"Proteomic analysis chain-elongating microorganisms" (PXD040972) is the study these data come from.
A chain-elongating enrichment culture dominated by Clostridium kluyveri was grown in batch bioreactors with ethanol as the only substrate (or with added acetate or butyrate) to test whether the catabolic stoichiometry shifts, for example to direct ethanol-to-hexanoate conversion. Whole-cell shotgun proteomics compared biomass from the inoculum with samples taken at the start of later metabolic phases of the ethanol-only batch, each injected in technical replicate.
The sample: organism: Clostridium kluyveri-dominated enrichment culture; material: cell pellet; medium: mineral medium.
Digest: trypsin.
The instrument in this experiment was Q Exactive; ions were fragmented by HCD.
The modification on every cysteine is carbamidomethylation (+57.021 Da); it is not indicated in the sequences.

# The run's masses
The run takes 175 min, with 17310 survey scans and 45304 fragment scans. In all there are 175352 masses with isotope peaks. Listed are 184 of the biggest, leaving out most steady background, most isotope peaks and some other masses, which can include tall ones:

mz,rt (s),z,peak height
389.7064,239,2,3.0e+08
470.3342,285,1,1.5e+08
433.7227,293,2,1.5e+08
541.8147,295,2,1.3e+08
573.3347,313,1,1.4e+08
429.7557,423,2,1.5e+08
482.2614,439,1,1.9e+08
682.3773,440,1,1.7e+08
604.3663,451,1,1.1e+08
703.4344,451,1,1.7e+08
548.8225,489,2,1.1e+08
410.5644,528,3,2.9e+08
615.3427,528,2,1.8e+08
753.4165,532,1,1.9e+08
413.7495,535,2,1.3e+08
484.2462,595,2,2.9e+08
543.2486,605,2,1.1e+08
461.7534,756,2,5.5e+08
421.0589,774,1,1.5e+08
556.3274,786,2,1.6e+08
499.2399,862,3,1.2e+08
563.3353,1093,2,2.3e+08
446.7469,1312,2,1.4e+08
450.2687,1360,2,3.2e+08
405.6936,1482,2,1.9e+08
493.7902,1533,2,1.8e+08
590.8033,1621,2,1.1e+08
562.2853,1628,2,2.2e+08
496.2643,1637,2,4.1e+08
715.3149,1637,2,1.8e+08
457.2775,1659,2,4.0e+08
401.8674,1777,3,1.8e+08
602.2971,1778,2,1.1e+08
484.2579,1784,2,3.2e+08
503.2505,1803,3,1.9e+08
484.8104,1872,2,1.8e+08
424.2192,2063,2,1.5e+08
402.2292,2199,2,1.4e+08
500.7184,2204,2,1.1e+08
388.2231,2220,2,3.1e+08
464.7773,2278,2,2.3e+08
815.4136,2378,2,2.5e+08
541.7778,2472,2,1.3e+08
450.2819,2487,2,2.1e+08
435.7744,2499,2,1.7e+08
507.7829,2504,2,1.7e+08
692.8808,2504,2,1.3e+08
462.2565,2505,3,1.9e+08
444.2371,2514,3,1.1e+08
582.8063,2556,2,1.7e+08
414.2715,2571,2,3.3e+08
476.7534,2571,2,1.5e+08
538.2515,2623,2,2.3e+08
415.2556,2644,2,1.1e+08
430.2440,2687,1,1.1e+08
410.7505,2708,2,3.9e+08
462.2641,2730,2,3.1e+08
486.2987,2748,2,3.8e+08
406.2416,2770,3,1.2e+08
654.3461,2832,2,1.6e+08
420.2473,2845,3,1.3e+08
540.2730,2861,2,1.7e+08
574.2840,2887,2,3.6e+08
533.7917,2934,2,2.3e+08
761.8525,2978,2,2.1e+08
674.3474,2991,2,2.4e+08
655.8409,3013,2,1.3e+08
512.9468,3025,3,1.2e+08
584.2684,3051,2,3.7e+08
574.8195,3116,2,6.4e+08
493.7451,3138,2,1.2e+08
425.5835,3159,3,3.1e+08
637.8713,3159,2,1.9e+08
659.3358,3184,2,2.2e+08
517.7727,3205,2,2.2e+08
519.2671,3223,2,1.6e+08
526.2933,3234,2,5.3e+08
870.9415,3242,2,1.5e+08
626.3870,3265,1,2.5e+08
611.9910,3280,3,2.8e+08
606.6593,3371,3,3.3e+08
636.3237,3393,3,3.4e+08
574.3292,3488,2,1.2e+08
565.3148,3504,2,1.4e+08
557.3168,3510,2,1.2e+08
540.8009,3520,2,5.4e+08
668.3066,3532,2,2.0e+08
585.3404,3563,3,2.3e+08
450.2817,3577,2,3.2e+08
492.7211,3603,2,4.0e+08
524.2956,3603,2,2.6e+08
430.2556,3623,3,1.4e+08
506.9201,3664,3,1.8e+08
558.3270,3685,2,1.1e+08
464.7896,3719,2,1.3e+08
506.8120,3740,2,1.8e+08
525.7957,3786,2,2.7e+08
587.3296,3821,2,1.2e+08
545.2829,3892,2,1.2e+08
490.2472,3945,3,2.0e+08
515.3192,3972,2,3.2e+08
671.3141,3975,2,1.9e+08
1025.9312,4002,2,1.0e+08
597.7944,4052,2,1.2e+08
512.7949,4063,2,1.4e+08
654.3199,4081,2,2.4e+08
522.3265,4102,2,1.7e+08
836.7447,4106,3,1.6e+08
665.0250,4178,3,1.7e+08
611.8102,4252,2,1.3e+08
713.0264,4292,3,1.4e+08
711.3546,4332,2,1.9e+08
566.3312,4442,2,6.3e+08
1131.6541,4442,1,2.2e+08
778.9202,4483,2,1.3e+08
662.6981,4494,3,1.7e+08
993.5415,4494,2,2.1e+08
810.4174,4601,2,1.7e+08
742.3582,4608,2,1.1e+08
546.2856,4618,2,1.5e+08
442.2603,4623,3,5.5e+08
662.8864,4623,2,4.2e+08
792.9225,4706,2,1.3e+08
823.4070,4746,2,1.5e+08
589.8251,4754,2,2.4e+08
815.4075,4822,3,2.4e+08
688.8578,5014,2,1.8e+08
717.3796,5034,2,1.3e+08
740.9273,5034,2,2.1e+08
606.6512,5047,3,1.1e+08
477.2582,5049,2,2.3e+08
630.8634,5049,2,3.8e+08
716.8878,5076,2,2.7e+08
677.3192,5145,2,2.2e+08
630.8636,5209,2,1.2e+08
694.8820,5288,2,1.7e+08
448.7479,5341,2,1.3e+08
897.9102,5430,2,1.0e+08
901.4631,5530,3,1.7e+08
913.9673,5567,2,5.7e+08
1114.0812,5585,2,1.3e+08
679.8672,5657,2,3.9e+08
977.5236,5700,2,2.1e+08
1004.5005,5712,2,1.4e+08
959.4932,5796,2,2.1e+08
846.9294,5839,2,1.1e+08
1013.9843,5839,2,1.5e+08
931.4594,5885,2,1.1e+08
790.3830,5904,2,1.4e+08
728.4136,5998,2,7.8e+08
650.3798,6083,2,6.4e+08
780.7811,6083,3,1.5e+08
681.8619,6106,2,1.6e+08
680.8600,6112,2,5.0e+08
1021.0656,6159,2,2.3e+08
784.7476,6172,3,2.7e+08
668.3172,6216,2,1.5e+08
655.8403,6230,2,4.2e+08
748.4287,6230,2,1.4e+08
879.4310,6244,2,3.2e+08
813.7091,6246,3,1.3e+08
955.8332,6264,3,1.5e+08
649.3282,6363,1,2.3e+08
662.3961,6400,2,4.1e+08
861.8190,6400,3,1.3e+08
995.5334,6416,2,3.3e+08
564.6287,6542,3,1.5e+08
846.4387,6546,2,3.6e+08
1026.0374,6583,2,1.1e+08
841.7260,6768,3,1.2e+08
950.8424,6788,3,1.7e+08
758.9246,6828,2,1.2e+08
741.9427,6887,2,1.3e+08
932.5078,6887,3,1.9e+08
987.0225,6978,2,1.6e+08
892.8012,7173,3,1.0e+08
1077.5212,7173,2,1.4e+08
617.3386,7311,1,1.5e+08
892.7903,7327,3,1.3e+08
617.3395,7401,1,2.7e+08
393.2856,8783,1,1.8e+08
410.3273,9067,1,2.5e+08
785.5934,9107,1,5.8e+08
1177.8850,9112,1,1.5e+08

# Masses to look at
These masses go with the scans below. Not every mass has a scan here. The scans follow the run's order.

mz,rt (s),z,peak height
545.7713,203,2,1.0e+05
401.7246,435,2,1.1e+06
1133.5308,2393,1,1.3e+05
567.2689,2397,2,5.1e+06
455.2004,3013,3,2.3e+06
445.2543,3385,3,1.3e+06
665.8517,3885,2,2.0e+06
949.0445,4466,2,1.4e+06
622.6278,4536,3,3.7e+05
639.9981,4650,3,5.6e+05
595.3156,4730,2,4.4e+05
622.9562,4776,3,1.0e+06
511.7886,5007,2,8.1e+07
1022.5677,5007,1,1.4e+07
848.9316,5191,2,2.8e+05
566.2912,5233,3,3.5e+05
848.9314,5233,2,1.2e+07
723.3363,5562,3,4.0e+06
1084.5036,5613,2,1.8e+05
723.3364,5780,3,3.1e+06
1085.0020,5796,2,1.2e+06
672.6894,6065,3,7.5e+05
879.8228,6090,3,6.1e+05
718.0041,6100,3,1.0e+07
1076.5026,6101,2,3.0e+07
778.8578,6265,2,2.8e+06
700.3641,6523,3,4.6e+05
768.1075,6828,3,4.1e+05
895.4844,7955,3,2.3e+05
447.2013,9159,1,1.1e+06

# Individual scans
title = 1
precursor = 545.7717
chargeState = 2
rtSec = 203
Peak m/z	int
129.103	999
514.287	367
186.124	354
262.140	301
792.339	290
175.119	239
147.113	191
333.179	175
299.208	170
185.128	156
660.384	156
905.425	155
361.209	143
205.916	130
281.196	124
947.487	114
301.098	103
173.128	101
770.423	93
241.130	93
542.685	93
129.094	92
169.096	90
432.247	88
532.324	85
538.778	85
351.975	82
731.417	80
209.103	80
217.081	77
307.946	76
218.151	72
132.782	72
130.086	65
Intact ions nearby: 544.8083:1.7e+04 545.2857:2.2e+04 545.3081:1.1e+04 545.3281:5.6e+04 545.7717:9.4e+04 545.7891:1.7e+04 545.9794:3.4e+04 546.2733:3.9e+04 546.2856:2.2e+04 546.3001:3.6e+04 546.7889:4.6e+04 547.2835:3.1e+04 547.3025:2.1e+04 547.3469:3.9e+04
Peaks accounted for: {"147.113": "y1 +K", "262.140": "y2 +D", "333.179": "y3 +A", "792.339": "y7", "905.425": "y8 +I", "186.124": "b2 +GK", "299.208": "b3 +I", "129.103": "y1-H2O", "130.086": "y1-NH3", "169.096": "b2-NH3", "281.196": "b3-H2O"}
Interpretation: GKISQEDADK
P(correct): 99%
Alternatives: none found

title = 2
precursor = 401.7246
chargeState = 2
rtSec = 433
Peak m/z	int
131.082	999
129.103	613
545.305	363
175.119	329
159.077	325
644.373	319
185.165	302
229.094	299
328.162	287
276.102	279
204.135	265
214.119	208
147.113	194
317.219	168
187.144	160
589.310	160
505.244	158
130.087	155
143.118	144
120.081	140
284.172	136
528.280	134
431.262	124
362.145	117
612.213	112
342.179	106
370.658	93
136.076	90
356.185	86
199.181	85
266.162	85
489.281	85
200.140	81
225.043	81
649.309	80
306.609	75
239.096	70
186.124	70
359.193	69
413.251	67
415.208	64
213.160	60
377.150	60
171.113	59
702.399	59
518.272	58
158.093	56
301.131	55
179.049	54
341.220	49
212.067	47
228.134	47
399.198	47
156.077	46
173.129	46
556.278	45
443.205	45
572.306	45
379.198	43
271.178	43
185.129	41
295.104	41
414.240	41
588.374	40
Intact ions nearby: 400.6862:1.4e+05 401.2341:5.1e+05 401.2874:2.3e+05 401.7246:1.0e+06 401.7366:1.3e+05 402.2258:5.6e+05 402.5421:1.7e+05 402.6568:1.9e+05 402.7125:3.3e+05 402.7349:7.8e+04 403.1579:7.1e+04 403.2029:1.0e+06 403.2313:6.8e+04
Peaks accounted for: {"147.113": "y1 +K", "204.135": "y2 +G", "317.219": "y3 +I", "431.262": "y4 +N", "545.305": "y5 +N", "644.373": "y6 +V", "159.077": "b2 +SA", "129.103": "y1-H2O", "130.087": "y1-NH3", "186.124": "y2-H2O", "413.251": "y4-H2O", "414.240": "y4-NH3", "528.280": "y5-NH3", "131.082": "a2", "328.162": "int. VNN", "342.179": "int. NNI", "399.198": "int. AVNN"}
Interpretation: SAVNNIGK
P(correct): 99%
Alternatives: none found

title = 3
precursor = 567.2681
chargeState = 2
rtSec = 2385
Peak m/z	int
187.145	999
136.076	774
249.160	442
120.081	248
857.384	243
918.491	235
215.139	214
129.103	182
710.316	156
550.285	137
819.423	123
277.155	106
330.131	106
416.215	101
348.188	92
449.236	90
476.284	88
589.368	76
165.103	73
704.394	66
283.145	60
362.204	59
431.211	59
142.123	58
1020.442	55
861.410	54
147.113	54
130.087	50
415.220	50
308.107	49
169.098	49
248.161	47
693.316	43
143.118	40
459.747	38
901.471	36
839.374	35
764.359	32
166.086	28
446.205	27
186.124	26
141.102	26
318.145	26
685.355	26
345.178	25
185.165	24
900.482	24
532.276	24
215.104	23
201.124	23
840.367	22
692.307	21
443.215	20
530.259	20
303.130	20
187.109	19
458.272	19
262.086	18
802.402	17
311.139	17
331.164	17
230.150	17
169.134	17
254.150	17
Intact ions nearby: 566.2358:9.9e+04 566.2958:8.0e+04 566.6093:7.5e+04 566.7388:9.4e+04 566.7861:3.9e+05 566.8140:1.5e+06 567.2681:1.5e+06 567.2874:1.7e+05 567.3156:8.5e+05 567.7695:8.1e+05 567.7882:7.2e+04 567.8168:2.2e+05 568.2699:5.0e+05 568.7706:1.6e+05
Peaks accounted for: {"147.113": "y1 +K", "248.161": "y2 +T", "362.204": "y3 +N", "449.236": "y4 +S", "550.285": "y5 +T", "710.316": "y6 +C", "857.384": "y7 +F", "1020.442": "y8 +Y", "277.155": "b2 +LY", "129.103": "y1-H2O", "130.087": "y1-NH3", "230.150": "y2-H2O", "345.178": "y3-NH3", "532.276": "y5-H2O", "692.307": "y6-H2O", "839.374": "y7-H2O", "249.160": "a2", "262.086": "int. CT", "283.145": "int. YF-CO", "303.130": "int. TSN", "308.107": "int. FC", "311.139": "int. YF", "120.081": "imm F", "136.076": "imm Y"}
Interpretation: LYFCTSNTK
P(correct): 99%
Alternatives: none found

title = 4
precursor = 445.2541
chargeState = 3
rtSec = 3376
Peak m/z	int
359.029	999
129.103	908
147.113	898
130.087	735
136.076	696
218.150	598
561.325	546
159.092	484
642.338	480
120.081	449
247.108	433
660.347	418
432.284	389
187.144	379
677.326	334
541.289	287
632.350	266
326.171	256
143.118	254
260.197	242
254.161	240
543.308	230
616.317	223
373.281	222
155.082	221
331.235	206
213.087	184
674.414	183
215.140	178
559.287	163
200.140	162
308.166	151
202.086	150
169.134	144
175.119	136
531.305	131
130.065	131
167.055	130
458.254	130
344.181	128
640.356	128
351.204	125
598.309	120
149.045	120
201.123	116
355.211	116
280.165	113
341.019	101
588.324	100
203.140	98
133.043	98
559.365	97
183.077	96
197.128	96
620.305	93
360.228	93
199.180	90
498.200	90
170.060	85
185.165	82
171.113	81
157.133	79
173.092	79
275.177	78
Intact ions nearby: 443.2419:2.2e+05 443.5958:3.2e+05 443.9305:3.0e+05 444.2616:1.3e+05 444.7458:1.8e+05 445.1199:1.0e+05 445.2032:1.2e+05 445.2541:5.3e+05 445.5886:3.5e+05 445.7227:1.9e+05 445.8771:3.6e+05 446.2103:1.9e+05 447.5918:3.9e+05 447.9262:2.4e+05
Peaks accounted for: {"147.113": "y1 +K", "218.150": "y2 +A", "331.235": "y3 +L", "432.284": "y4 +T", "561.325": "y5 +E", "674.414": "y6 +I", "254.161": "b2 +PR", "458.254": "b4 +FG", "660.347": "b6 +TT", "129.103": "y1-H2O", "130.087": "y1-NH3", "200.140": "y2-H2O", "201.123": "y2-NH3", "541.289": "b5-H2O", "642.338": "b6-H2O", "632.350": "a6", "326.171": "int. TIE-H2O", "344.181": "int. TIE", "120.081": "imm F"}
Interpretation: PRFGTTIETLAK
P(correct): 99%
Alternatives: none found

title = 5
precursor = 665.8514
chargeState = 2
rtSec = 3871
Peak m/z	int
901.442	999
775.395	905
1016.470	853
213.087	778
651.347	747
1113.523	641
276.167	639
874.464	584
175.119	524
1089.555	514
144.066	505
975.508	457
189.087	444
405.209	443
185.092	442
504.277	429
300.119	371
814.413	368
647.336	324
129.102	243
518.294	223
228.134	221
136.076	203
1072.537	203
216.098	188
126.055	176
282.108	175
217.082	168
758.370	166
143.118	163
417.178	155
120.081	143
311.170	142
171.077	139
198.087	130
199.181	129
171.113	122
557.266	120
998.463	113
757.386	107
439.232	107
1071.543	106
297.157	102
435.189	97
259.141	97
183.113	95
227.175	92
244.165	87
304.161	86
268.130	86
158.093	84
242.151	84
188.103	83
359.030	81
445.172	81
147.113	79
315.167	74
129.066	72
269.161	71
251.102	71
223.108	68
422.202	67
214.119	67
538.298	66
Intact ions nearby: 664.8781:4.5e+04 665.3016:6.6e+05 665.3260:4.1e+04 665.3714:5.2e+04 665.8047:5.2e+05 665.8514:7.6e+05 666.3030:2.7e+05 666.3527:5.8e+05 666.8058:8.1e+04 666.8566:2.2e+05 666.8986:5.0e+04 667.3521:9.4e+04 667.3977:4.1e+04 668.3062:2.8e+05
Peaks accounted for: {"175.119": "y1 +R", "304.161": "y2 +E", "405.209": "y3 +T", "518.294": "y4 +L", "647.336": "y5 +E", "775.395": "y6 +Q", "874.464": "y7 +V", "975.508": "y8 +T", "1089.555": "y9 +N", "129.066": "b2 +AG", "242.151": "b3 +I", "158.093": "y1-NH3", "757.386": "y6-H2O", "758.370": "y6-NH3", "1071.543": "y9-H2O", "1072.537": "y9-NH3", "439.232": "b5-H2O", "538.298": "b6-H2O", "297.157": "int. NTV-H2O", "315.167": "int. NTV"}
Interpretation: AGINTVQELTER
P(correct): 99%
Alternatives: none found

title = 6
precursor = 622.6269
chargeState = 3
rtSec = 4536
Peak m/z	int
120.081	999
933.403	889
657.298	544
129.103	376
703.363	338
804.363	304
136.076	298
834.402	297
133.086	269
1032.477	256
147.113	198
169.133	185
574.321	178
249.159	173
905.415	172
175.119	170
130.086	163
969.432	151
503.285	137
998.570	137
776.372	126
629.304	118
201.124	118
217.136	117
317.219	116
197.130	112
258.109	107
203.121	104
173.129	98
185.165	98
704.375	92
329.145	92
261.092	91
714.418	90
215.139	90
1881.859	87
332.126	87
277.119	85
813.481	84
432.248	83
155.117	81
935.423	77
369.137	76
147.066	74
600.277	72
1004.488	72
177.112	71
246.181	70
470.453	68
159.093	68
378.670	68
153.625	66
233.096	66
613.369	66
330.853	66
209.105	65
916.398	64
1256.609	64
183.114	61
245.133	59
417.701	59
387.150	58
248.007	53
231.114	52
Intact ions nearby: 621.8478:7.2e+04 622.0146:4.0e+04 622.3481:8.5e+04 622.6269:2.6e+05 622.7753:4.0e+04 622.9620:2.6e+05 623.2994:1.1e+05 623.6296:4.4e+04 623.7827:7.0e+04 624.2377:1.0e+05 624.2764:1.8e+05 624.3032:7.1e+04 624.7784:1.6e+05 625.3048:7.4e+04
Peaks accounted for: {"147.113": "y1 +K", "246.181": "y2 +V", "317.219": "y3 +A", "432.248": "y4 +D", "503.285": "y5 +A", "574.321": "y6 +A", "703.363": "y7 +E", "834.402": "y8 +M", "417.701": "y8++", "600.277": "b5", "657.298": "b6 +G", "804.363": "b7 +F", "933.403": "b8 +E", "1032.477": "b9 +V", "129.103": "y1-H2O", "130.086": "y1-NH3", "629.304": "a6", "776.372": "a7", "905.415": "a8", "233.096": "int. ME-CO", "258.109": "int. AAD", "261.092": "int. ME", "277.119": "int. FE", "329.145": "int. AADA", "332.126": "int. MEA", "387.150": "int. EAAD", "120.081": "imm F"}
Interpretation: RAEENGFEVMEAADAVK
P(correct): 99%
Alternatives: none found

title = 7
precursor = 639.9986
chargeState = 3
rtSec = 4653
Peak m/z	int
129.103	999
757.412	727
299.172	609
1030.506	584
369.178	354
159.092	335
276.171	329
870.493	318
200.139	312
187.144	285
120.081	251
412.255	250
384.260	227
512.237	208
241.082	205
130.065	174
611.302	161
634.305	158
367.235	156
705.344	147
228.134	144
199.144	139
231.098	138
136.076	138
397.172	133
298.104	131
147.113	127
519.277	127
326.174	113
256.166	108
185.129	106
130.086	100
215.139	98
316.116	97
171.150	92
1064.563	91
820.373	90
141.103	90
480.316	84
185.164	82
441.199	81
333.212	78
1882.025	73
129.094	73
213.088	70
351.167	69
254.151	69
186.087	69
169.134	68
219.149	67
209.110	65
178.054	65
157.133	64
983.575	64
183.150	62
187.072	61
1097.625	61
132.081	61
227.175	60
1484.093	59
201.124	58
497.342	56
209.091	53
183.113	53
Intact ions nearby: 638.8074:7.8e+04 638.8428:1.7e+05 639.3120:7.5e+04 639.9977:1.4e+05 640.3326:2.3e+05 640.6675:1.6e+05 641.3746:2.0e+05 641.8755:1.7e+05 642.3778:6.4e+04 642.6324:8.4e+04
Peaks accounted for: {"147.113": "y1 +K", "333.212": "y3 +SV", "519.277": "y5 +GE", "634.305": "y6 +N[+0.9840]", "705.344": "y7 +A", "820.373": "y8 +D", "1030.506": "y10 +PL", "316.116": "b3 +EEG", "129.103": "y1-H2O", "130.086": "y1-NH3", "241.082": "b2-H2O", "298.104": "b3-H2O", "397.172": "b4-H2O", "231.098": "a2", "256.166": "int. GVV", "326.174": "int. PLD", "512.237": "int. PLDAN[+0.9840]", "120.081": "imm F"}
Interpretation: EEGVVVFKPLDAN[+0.9840]GESVK
P(correct): 90%
Alternatives: none found

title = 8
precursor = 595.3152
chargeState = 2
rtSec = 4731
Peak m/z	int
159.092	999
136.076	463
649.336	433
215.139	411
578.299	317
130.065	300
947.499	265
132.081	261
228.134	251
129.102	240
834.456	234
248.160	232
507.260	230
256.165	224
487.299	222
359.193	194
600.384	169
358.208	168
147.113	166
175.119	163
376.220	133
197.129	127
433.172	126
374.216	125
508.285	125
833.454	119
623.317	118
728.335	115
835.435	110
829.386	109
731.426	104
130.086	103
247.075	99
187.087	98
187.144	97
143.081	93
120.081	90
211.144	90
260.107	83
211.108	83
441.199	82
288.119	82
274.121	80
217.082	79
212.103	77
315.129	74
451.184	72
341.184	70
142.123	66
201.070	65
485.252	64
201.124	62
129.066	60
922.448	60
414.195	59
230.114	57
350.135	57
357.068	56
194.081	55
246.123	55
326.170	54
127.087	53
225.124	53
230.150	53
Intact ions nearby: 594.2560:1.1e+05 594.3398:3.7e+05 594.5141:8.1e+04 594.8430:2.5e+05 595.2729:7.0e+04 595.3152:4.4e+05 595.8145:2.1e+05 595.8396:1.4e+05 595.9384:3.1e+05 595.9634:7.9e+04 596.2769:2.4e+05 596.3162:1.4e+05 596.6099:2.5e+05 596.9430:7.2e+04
Peaks accounted for: {"175.119": "y1 +R", "374.216": "y3 +AQ", "487.299": "y4 +L", "600.384": "y5 +I", "731.426": "y6 +M", "947.499": "y8 +TD", "225.124": "b2-H2O", "326.170": "b3-H2O", "441.199": "b4-H2O", "215.139": "a2"}
Interpretation: EITDMILAQR
P(correct): 98%
Alternatives: none found

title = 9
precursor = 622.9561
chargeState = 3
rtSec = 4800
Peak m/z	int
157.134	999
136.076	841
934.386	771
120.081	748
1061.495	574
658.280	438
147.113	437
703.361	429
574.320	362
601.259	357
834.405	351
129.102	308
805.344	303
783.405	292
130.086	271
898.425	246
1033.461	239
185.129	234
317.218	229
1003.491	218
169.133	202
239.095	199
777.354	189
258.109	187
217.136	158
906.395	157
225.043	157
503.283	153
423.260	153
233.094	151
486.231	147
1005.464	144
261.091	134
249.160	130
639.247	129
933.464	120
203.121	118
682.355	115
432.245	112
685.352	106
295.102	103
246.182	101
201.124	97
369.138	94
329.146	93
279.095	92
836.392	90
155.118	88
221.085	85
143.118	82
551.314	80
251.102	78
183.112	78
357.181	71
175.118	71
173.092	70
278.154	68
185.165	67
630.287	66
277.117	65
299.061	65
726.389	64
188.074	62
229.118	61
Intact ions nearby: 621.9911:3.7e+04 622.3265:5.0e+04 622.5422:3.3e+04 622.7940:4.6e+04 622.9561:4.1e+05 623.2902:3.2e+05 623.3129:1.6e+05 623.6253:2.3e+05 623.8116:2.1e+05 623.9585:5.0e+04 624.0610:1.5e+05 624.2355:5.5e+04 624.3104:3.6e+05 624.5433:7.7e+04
Relative to scan 6, this peptide measures about 0.99 Da heavier. Recurring here: that scan's y1, y2, y3, y4, y5, y6, y7 and y8. Shifted by that mass: that scan's b5 to 601.259, b6 to 658.280, b7 to 805.344, b8 to 934.386, b9 to 1033.461.
Peaks accounted for: {"147.113": "y1 +K", "246.182": "y2 +V", "317.218": "y3 +A", "432.245": "y4 +D", "503.283": "y5 +A", "574.320": "y6 +A", "703.361": "y7 +E", "834.405": "y8 +M", "933.464": "y9 +V", "486.231": "b4", "601.259": "b5 +N[+0.9840]", "658.280": "b6 +G", "805.344": "b7 +F", "934.386": "b8 +E", "1033.461": "b9 +V", "129.102": "y1-H2O", "130.086": "y1-NH3", "685.352": "y7-H2O", "630.287": "a6", "777.354": "a7", "906.395": "a8", "1005.464": "a9", "201.124": "int. EV-CO", "229.118": "int. EV", "233.094": "int. ME-CO", "258.109": "int. AAD", "261.091": "int. ME", "277.117": "int. FE", "329.146": "int. AADA", "120.081": "imm F"}
Interpretation: RAEEN[+0.9840]GFEVMEAADAVK
P(correct): 99%
Alternatives: none found

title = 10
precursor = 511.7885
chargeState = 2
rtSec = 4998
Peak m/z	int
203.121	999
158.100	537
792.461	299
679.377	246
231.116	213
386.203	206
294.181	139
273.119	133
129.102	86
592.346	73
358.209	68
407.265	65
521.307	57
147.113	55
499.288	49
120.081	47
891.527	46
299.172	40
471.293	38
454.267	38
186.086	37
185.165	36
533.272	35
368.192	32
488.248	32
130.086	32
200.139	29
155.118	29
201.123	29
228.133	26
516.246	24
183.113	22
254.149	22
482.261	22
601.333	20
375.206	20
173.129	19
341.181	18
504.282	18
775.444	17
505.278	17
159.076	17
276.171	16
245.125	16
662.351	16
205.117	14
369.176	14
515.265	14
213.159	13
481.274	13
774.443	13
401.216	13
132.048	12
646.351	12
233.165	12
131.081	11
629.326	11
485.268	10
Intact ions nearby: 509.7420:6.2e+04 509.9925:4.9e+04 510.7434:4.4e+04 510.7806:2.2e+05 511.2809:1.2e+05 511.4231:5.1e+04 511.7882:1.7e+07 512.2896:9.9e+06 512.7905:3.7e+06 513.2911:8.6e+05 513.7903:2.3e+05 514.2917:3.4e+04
Peaks accounted for: {"147.113": "y1 +K", "294.181": "y2 +F", "407.265": "y3 +L", "521.307": "y4 +N", "592.346": "y5 +A", "679.377": "y6 +S", "792.461": "y7 +I", "891.527": "y8 +V", "231.116": "b2 +MV", "129.102": "y1-H2O", "130.086": "y1-NH3", "276.171": "y2-H2O", "504.282": "y4-NH3", "662.351": "y6-NH3", "774.443": "y7-H2O", "203.121": "a2", "131.081": "int. SA-CO", "159.076": "int. SA", "173.129": "int. IS-CO", "183.113": "int. IS-H2O", "185.165": "int. VI-CO", "186.086": "int. AN", "200.139": "int. NL-CO", "201.123": "int. IS", "213.159": "int. VI", "228.133": "int. NL", "273.119": "int. SAN", "299.172": "int. ANL", "375.206": "int. NLF", "386.203": "int. ISAN", "120.081": "imm F"}
Interpretation: MVISANLFK
P(correct): 99%
Alternatives: none found

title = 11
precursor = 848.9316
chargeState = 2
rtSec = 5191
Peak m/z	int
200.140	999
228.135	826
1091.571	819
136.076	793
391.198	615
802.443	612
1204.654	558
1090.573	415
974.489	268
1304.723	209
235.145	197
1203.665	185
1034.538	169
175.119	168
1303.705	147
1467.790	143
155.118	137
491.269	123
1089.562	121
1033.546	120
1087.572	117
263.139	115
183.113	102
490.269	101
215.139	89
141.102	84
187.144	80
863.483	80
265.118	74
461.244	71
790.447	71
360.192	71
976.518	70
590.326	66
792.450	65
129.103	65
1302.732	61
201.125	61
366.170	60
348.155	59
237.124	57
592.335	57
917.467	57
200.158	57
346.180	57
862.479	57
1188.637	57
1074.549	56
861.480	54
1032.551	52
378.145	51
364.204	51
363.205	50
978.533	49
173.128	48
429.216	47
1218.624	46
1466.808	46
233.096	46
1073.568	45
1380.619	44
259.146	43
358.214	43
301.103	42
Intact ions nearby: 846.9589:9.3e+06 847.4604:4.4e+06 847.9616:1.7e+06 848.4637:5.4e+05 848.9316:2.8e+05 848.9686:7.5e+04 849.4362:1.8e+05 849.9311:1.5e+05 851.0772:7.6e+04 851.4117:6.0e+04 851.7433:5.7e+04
Peaks accounted for: {"175.119": "y1 +R", "802.443": "y7", "917.467": "y8 +D", "974.489": "y9 +G", "1087.572": "y10 +I", "1218.624": "y11 +M", "215.139": "b2 +IT", "360.192": "b3-H2O", "461.244": "b4-H2O", "187.144": "a2", "346.180": "int. TMI", "136.076": "imm Y"}
Interpretation: ITYTMIGDPSQTLTR
P(correct): 99%
Alternatives: none found

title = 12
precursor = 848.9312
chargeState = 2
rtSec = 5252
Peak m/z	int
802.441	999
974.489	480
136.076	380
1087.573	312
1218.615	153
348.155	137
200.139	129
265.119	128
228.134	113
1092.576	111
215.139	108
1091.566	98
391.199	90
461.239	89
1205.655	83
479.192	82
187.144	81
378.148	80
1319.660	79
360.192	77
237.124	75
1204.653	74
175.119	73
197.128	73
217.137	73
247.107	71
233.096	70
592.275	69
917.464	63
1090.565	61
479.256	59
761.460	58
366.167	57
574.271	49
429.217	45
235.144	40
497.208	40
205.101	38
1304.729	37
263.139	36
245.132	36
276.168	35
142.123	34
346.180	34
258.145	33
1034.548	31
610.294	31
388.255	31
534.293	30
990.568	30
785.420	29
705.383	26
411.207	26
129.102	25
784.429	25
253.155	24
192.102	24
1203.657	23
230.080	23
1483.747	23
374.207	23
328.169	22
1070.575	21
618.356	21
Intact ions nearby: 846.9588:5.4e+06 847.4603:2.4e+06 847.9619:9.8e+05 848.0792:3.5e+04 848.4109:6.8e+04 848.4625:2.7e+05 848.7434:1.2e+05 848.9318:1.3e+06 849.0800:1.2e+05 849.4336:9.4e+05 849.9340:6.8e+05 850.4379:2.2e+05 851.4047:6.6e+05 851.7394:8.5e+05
Same precursor as scan 11. Shared peaks include that scan's b2, y1, y7, y8, y9, y10 and y11.
Peaks accounted for: {"175.119": "y1 +R", "276.168": "y2 +T", "618.356": "y5 +QTL", "705.383": "y6 +S", "802.441": "y7 +P", "917.464": "y8 +D", "974.489": "y9 +G", "1087.573": "y10 +I", "1218.615": "y11 +M", "1319.660": "y12 +T", "215.139": "b2 +IT", "610.294": "b5 +YTM", "784.429": "y7-H2O", "785.420": "y7-NH3", "197.128": "b2-H2O", "360.192": "b3-H2O", "461.239": "b4-H2O", "592.275": "b5-H2O", "187.144": "a2", "205.101": "int. TM-CO", "217.137": "int. MI-CO", "233.096": "int. TM", "237.124": "int. TY-CO", "245.132": "int. MI", "247.107": "int. TY-H2O", "265.119": "int. TY", "328.169": "int. TMI-H2O", "346.180": "int. TMI", "348.155": "int. TYT-H2O", "366.167": "int. TYT", "497.208": "int. TYTM", "136.076": "imm Y"}
Interpretation: ITYTMIGDPSQTLTR
P(correct): 99%
Alternatives: none found

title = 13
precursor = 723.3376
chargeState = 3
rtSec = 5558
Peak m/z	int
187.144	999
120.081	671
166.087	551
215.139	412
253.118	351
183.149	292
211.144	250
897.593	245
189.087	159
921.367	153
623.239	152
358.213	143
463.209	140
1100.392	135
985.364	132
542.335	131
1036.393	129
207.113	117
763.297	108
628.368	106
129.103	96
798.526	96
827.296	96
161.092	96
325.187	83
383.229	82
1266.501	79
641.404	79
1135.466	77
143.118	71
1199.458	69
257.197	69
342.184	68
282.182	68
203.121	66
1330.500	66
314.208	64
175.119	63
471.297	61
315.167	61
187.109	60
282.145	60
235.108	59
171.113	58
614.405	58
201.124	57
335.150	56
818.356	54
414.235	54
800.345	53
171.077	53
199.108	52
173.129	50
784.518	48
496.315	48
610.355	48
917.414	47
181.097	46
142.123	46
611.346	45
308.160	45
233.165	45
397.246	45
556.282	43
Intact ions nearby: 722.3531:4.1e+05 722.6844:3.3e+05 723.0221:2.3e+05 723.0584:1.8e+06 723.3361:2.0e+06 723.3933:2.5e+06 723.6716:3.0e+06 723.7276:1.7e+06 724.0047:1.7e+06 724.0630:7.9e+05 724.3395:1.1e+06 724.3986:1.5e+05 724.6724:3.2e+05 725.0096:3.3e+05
Peaks accounted for: {"175.119": "y1 +R", "335.150": "y2 +C", "463.209": "y4 +GA", "623.239": "y5 +C", "827.296": "y7 +GM[+15.9949]", "985.364": "y9 +GT", "1100.392": "y10 +D", "1199.458": "y11 +V", "1330.500": "y12 +M", "215.139": "b2 +TI", "314.208": "b3 +V", "628.368": "b6 +SLN", "763.297": "y7-CH4SO", "921.367": "y9-CH4SO", "1036.393": "y10-CH4SO", "1135.466": "y11-CH4SO", "1266.501": "y12-CH4SO", "383.229": "b4-H2O", "496.315": "b5-H2O", "610.355": "b6-H2O", "611.346": "b6-NH3", "187.144": "a2", "315.167": "int. SLN", "325.187": "int. LNP", "342.184": "int. PIM", "414.235": "int. VSLN", "556.282": "int. PIMVD"}
Interpretation: TIVSLNPIMVDGTGM[+15.9949]CGACR
P(correct): 99%
Alternatives: none found

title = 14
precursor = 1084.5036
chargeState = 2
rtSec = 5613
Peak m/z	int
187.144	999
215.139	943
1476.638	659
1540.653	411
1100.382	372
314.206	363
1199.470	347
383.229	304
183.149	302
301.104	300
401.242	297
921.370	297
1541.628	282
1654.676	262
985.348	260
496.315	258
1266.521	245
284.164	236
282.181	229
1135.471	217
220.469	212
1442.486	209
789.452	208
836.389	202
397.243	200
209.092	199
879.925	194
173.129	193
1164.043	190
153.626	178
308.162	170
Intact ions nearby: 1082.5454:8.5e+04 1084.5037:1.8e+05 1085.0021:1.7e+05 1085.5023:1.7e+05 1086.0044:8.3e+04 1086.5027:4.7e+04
The same neutral mass as scan 13, at another charge. The peaks in common include scan 13's b2, b3, y9, y10 and y11.
Peaks accounted for: {"985.348": "y9", "1100.382": "y10 +D", "1199.470": "y11 +V", "1540.653": "y14 +PIM", "1654.676": "y15 +N", "215.139": "b2 +TI", "314.206": "b3 +V", "401.242": "b4 +S", "921.370": "y9-CH4SO", "1476.638": "y14-CH4SO", "383.229": "b4-H2O", "496.315": "b5-H2O", "187.144": "a2"}
Interpretation: TIVSLNPIMVDGTGM[+15.9949]CGACR
P(correct): 90%
Alternatives: none found

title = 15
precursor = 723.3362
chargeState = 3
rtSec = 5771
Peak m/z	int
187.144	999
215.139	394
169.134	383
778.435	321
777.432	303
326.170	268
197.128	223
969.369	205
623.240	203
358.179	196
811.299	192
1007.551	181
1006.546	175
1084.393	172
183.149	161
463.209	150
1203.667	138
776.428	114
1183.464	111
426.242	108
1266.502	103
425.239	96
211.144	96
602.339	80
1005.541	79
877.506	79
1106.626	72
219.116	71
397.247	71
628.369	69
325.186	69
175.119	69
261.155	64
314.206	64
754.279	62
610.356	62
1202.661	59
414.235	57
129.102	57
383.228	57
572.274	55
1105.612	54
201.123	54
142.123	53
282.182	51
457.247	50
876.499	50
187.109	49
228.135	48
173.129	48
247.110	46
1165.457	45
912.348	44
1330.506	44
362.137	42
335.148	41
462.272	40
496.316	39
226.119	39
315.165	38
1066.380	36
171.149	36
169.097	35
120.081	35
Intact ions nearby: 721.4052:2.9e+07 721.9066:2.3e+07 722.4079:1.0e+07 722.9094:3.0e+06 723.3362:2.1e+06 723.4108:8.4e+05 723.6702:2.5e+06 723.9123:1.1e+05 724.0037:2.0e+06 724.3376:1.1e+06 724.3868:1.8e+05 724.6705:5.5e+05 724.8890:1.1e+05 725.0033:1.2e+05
Same precursor as scan 13, but 4 min later. A modification may sit on another residue here, which would move the fragments between the two sites. Recurring here: that scan's b2, b3, b6, y1, y2, y4, y5 and y12.
Peaks accounted for: {"175.119": "y1 +R", "335.148": "y2 +C", "463.209": "y4 +GA", "623.240": "y5 +C", "754.279": "y6 +M", "811.299": "y7 +G", "912.348": "y8 +T", "969.369": "y9 +G", "1084.393": "y10 +D", "1183.464": "y11 +V", "1330.506": "y12 +M[+15.9949]", "215.139": "b2 +TI", "314.206": "b3 +V", "628.369": "b6 +SLN", "1066.380": "y10-H2O", "1165.457": "y11-H2O", "1266.502": "y12-CH4SO", "197.128": "b2-H2O", "383.228": "b4-H2O", "496.316": "b5-H2O", "610.356": "b6-H2O", "187.144": "a2", "169.097": "int. VS-H2O", "173.129": "int. SL-CO", "183.149": "int. PI-CO", "187.109": "int. VS", "201.123": "int. SL", "211.144": "int. PI", "219.116": "int. M[+15.9949]V-CO", "228.135": "int. LN", "247.110": "int. M[+15.9949]V", "315.165": "int. SLN", "325.186": "int. LNP", "358.179": "int. PIM[+15.9949]", "362.137": "int. M[+15.9949]VD", "414.235": "int. VSLN", "457.247": "int. PIM[+15.9949]V", "572.274": "int. PIM[+15.9949]VD"}
Interpretation: TIVSLNPIM[+15.9949]VDGTGMCGACR
P(correct): 99%
Alternatives: none found

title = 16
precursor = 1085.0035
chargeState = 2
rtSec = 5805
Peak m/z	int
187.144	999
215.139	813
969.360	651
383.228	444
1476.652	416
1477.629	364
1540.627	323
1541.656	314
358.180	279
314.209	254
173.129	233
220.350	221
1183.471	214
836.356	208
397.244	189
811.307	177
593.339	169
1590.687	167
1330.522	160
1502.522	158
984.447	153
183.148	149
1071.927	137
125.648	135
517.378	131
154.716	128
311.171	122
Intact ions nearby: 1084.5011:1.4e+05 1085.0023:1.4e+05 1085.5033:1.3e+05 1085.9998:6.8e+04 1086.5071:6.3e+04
Peaks accounted for: {"811.307": "y7", "969.360": "y9 +GT", "1183.471": "y11 +VD", "1330.522": "y12 +M[+15.9949]", "1540.627": "y14 +PI", "215.139": "b2 +TI", "314.209": "b3 +V", "1476.652": "y14-CH4SO", "1590.687": "y15-CH4SO", "383.228": "b4-H2O", "187.144": "a2", "358.180": "int. PIM[+15.9949]"}
Interpretation: TIVSLNPIM[+15.9949]VDGTGMCGACR selected as M+1
P(correct): 90%
Alternatives: none found

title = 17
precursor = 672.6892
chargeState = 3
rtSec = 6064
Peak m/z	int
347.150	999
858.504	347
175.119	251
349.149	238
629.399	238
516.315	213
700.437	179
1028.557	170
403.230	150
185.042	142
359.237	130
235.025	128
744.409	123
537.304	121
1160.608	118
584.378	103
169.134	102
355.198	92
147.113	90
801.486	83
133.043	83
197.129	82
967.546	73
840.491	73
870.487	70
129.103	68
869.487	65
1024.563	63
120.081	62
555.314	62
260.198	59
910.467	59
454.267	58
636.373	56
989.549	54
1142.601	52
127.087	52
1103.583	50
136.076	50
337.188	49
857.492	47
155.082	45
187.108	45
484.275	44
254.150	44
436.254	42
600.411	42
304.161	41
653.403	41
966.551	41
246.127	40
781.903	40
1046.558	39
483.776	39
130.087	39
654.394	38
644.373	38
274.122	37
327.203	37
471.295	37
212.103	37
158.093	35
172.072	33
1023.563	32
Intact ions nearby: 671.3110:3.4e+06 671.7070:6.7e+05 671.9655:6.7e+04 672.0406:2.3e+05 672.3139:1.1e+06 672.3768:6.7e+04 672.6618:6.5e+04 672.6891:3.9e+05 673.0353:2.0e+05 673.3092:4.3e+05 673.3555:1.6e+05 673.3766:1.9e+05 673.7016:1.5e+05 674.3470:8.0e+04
Peaks accounted for: {"147.113": "y1 +K", "260.198": "y2 +L", "471.295": "y4 +NP", "870.487": "b7", "967.546": "b8 +P", "484.275": "b8++", "129.103": "y1-H2O", "130.087": "y1-NH3", "454.267": "y4-NH3", "197.129": "b2-H2O", "136.076": "imm Y"}
Interpretation: TLAKRYHPDQYGNNPLK selected as M+1
P(correct): 70%
Alternatives: none found

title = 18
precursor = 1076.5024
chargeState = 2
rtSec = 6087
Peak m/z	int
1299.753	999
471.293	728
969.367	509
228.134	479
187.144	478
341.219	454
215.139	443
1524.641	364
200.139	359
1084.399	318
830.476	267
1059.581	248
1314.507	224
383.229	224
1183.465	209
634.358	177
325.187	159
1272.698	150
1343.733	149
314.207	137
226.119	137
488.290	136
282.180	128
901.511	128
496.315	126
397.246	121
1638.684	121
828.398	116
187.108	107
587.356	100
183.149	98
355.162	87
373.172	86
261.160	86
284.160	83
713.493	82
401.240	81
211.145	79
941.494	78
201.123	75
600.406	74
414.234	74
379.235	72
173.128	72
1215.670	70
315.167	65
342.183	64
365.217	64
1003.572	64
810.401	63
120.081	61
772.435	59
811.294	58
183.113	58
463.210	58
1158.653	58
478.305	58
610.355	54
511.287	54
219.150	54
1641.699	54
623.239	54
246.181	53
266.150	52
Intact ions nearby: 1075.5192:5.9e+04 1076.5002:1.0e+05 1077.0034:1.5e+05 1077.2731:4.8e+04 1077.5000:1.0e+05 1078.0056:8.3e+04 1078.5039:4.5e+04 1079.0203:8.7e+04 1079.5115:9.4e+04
Compared with scan 15, this peptide measures about 16.00 Da lighter. The peaks in common include scan 15's b2, b3, y4, y5, y7, y9, y10 and y11. Shifted by that mass: that scan's y12 to 1314.507.
Peaks accounted for: {"463.210": "y4", "623.239": "y5 +C", "811.294": "y7 +GM", "969.367": "y9 +GT", "1084.399": "y10 +D", "1183.465": "y11 +V", "1314.507": "y12 +M", "1524.641": "y14 +PI", "1638.684": "y15 +N", "215.139": "b2 +TI", "314.207": "b3 +V", "401.240": "b4 +S", "383.229": "b4-H2O", "496.315": "b5-H2O", "610.355": "b6-H2O", "187.144": "a2", "315.167": "int. SLN", "325.187": "int. LNP", "342.183": "int. PIM", "373.172": "int. VDGT", "414.234": "int. VSLN"}
Interpretation: TIVSLNPIMVDGTGMCGACR
P(correct): 99%
Alternatives: none found

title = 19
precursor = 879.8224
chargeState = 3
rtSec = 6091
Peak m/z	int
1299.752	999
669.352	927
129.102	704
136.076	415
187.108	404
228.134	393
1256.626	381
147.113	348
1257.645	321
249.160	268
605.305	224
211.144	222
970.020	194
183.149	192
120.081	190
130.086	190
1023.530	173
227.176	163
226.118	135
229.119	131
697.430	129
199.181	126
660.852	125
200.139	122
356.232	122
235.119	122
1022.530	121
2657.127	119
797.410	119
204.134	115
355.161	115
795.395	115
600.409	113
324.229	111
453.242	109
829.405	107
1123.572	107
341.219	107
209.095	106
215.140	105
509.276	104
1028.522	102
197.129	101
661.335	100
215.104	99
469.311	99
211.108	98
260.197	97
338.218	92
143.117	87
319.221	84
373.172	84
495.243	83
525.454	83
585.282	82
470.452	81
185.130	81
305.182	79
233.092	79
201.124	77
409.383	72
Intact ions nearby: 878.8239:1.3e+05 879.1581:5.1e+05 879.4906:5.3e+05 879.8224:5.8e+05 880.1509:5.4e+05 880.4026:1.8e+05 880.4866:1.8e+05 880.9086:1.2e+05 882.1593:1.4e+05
Peaks accounted for: {"147.113": "y1 +K", "204.134": "y2 +G", "305.182": "y3 +T", "509.276": "y5 +FG", "795.395": "y8 +TGQ", "1022.530": "y10 +NI", "1256.626": "y12 +PH", "356.232": "b3 +KNL", "469.311": "b4 +I", "697.430": "b6 +EV", "129.102": "y1-H2O", "130.086": "y1-NH3", "187.108": "y2-NH3", "669.352": "y13-H2O++", "226.118": "b2-NH3", "338.218": "b3-H2O", "324.229": "int. PII", "341.219": "int. NLI", "120.081": "imm F", "1023.530": "y10 isotope"}
Interpretation: KNLIEVPIIGTTVPHNITGQFGTGK selected as M+3
P(correct): 85%
Alternatives: none found

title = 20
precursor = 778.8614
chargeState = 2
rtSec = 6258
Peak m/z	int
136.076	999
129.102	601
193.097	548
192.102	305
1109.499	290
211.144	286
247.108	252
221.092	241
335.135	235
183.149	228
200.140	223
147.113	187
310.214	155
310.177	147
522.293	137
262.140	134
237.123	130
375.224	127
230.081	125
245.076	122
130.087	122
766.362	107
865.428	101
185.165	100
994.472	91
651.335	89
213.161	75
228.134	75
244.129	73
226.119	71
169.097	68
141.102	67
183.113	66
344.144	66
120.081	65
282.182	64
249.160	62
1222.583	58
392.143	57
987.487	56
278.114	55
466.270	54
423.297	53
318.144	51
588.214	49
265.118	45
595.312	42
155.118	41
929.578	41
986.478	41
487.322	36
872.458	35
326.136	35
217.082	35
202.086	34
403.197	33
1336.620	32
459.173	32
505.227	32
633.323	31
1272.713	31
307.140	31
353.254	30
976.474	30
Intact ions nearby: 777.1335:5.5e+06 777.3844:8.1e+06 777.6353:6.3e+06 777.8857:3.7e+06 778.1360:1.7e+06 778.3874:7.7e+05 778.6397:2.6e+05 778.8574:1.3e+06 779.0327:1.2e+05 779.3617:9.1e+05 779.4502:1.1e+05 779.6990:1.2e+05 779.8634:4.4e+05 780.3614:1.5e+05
Peaks accounted for: {"147.113": "y1 +K", "262.140": "y2 +D", "375.224": "y3 +L", "522.293": "y4 +F", "651.335": "y5 +E", "766.362": "y6 +D", "865.428": "y7 +V", "994.472": "y8 +E", "1109.499": "y9 +D", "1222.583": "y10 +I", "1336.620": "y11 +N", "221.092": "b2 +GY", "335.135": "b3 +N", "129.102": "y1-H2O", "130.087": "y1-NH3", "244.129": "y2-H2O", "633.323": "y5-H2O", "193.097": "a2", "307.140": "a3", "200.140": "int. NI-CO", "217.082": "int. DE-CO", "228.134": "int. NI", "245.076": "int. DE", "278.114": "int. YN", "326.136": "int. DEV-H2O", "344.144": "int. DEV", "392.143": "int. DEF", "459.173": "int. DEVD", "505.227": "int. DEFL", "120.081": "imm F", "136.076": "imm Y"}
Interpretation: GYNIDEVDEFLDK
P(correct): 99%
Alternatives: none found

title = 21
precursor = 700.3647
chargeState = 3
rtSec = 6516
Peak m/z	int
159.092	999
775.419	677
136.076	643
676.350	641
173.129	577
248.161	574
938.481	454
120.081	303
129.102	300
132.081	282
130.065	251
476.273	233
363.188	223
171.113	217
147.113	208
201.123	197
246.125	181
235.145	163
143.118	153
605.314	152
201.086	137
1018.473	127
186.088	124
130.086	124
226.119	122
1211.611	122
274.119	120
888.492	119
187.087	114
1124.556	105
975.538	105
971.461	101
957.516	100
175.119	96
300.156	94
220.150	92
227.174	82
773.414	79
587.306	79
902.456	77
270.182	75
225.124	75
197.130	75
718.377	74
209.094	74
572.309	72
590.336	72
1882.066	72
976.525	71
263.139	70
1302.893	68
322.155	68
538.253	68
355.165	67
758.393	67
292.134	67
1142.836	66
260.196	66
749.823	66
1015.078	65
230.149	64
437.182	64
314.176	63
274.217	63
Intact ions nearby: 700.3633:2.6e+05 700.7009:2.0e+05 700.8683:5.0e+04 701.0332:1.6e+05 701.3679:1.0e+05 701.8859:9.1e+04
Peaks accounted for: no ion series assigned
Interpretation: unknown

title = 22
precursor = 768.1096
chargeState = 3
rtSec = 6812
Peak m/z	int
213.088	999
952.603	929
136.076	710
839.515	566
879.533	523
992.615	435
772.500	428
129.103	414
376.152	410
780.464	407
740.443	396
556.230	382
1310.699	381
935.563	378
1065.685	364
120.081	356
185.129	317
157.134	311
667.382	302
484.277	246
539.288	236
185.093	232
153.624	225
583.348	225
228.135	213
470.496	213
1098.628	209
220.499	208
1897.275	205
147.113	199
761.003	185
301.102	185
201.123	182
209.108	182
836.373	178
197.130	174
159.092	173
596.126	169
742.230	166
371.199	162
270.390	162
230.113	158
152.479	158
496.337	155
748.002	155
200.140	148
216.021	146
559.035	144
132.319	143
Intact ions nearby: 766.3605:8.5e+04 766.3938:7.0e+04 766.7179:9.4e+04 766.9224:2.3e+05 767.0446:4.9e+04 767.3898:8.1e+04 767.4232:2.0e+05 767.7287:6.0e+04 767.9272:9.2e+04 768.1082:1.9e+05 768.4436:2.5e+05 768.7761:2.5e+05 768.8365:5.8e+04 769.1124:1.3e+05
Peaks accounted for: {"147.113": "y1 +K", "772.500": "y8", "935.563": "y9 +Y", "1098.628": "y10 +Y", "1310.699": "y12 +PD", "667.382": "b6", "780.464": "b7 +L", "879.533": "b8 +V", "992.615": "b9 +I", "129.103": "y1-H2O", "200.140": "y2-H2O", "201.123": "y2-NH3", "376.152": "int. PDY", "136.076": "imm Y"}
Interpretation: KLNPDVLVIPDYYGTVALIAK
P(correct): 90%
Alternatives: none found

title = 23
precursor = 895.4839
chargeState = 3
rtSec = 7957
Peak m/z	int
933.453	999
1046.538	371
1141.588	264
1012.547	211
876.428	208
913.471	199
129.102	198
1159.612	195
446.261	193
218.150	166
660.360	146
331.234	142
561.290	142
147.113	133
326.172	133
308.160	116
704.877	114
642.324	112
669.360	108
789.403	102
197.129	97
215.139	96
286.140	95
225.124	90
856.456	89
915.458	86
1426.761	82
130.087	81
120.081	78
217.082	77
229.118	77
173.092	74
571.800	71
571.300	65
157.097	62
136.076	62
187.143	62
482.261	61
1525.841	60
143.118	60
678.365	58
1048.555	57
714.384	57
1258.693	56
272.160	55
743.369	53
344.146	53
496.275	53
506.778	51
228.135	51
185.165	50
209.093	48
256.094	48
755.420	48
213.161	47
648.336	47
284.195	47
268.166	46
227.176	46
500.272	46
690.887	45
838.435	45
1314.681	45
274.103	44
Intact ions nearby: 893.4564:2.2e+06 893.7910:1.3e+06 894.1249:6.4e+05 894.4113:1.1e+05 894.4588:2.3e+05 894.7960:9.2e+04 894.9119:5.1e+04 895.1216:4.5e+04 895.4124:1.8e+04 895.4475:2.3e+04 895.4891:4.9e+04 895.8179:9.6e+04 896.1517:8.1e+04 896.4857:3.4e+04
Peaks accounted for: {"147.113": "y1 +K", "218.150": "y2 +A", "331.234": "y3 +L", "446.261": "y4 +D", "561.290": "y5 +D", "660.360": "y6 +V", "789.403": "y7 +E", "876.428": "y8 +S", "933.453": "y9 +G", "1046.538": "y10 +L", "1159.612": "y11 +L", "1258.693": "y12 +V", "642.324": "b6", "743.369": "b7 +T", "856.456": "b8 +L", "913.471": "b9 +G", "1012.547": "b10 +V", "506.778": "b10++", "1141.588": "b11 +E", "571.300": "b11++", "678.365": "b13++ +LT", "1426.761": "b14 +A", "1525.841": "b15 +V", "129.102": "y1-H2O", "130.087": "y1-NH3", "571.800": "y11-NH3++", "838.435": "b8-H2O", "669.360": "b13-H2O++", "704.877": "b14-H2O++", "157.097": "int. GV", "173.092": "int. TA", "185.165": "int. VL-CO", "187.143": "int. TL-CO", "197.129": "int. TL-H2O", "213.161": "int. VL", "215.139": "int. TL", "217.082": "int. DT", "227.176": "int. LL", "229.118": "int. VE", "256.094": "int. GSE-H2O", "272.160": "int. TLG", "274.103": "int. GSE", "286.140": "int. GVE", "344.146": "int. EVD"}
Interpretation: GRELADTLGVELTAVLLGSEVDDLAK
P(correct): 99%
Alternatives: none found

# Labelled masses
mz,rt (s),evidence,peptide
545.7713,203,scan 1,GKISQEDADK
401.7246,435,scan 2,SAVNNIGK
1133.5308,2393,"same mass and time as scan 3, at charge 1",LYFCTSNTK
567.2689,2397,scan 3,LYFCTSNTK
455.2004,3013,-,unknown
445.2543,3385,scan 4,PRFGTTIETLAK
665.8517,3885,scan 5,AGINTVQELTER
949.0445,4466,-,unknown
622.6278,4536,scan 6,RAEENGFEVMEAADAVK
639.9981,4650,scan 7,EEGVVVFKPLDAN[+0.9840]GESVK
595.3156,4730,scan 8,EITDMILAQR
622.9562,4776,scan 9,RAEEN[+0.9840]GFEVMEAADAVK
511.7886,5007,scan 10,MVISANLFK
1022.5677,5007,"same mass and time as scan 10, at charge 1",MVISANLFK
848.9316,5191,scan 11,ITYTMIGDPSQTLTR
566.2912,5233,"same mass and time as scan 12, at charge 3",ITYTMIGDPSQTLTR
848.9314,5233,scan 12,ITYTMIGDPSQTLTR
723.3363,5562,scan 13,TIVSLNPIMVDGTGM[+15.9949]CGACR
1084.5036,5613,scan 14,TIVSLNPIMVDGTGM[+15.9949]CGACR
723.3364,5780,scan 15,TIVSLNPIM[+15.9949]VDGTGMCGACR
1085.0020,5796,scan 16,TIVSLNPIM[+15.9949]VDGTGMCGACR selected as M+1
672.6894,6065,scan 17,TLAKRYHPDQYGNNPLK selected as M+1 (uncertain)
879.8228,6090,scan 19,KNLIEVPIIGTTVPHNITGQFGTGK selected as M+3
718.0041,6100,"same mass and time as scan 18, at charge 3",TIVSLNPIMVDGTGMCGACR
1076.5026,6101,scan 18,TIVSLNPIMVDGTGMCGACR
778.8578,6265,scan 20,GYNIDEVDEFLDK
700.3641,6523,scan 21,unknown
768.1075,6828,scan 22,KLNPDVLVIPDYYGTVALIAK
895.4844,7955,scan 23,GRELADTLGVELTAVLLGSEVDDLAK
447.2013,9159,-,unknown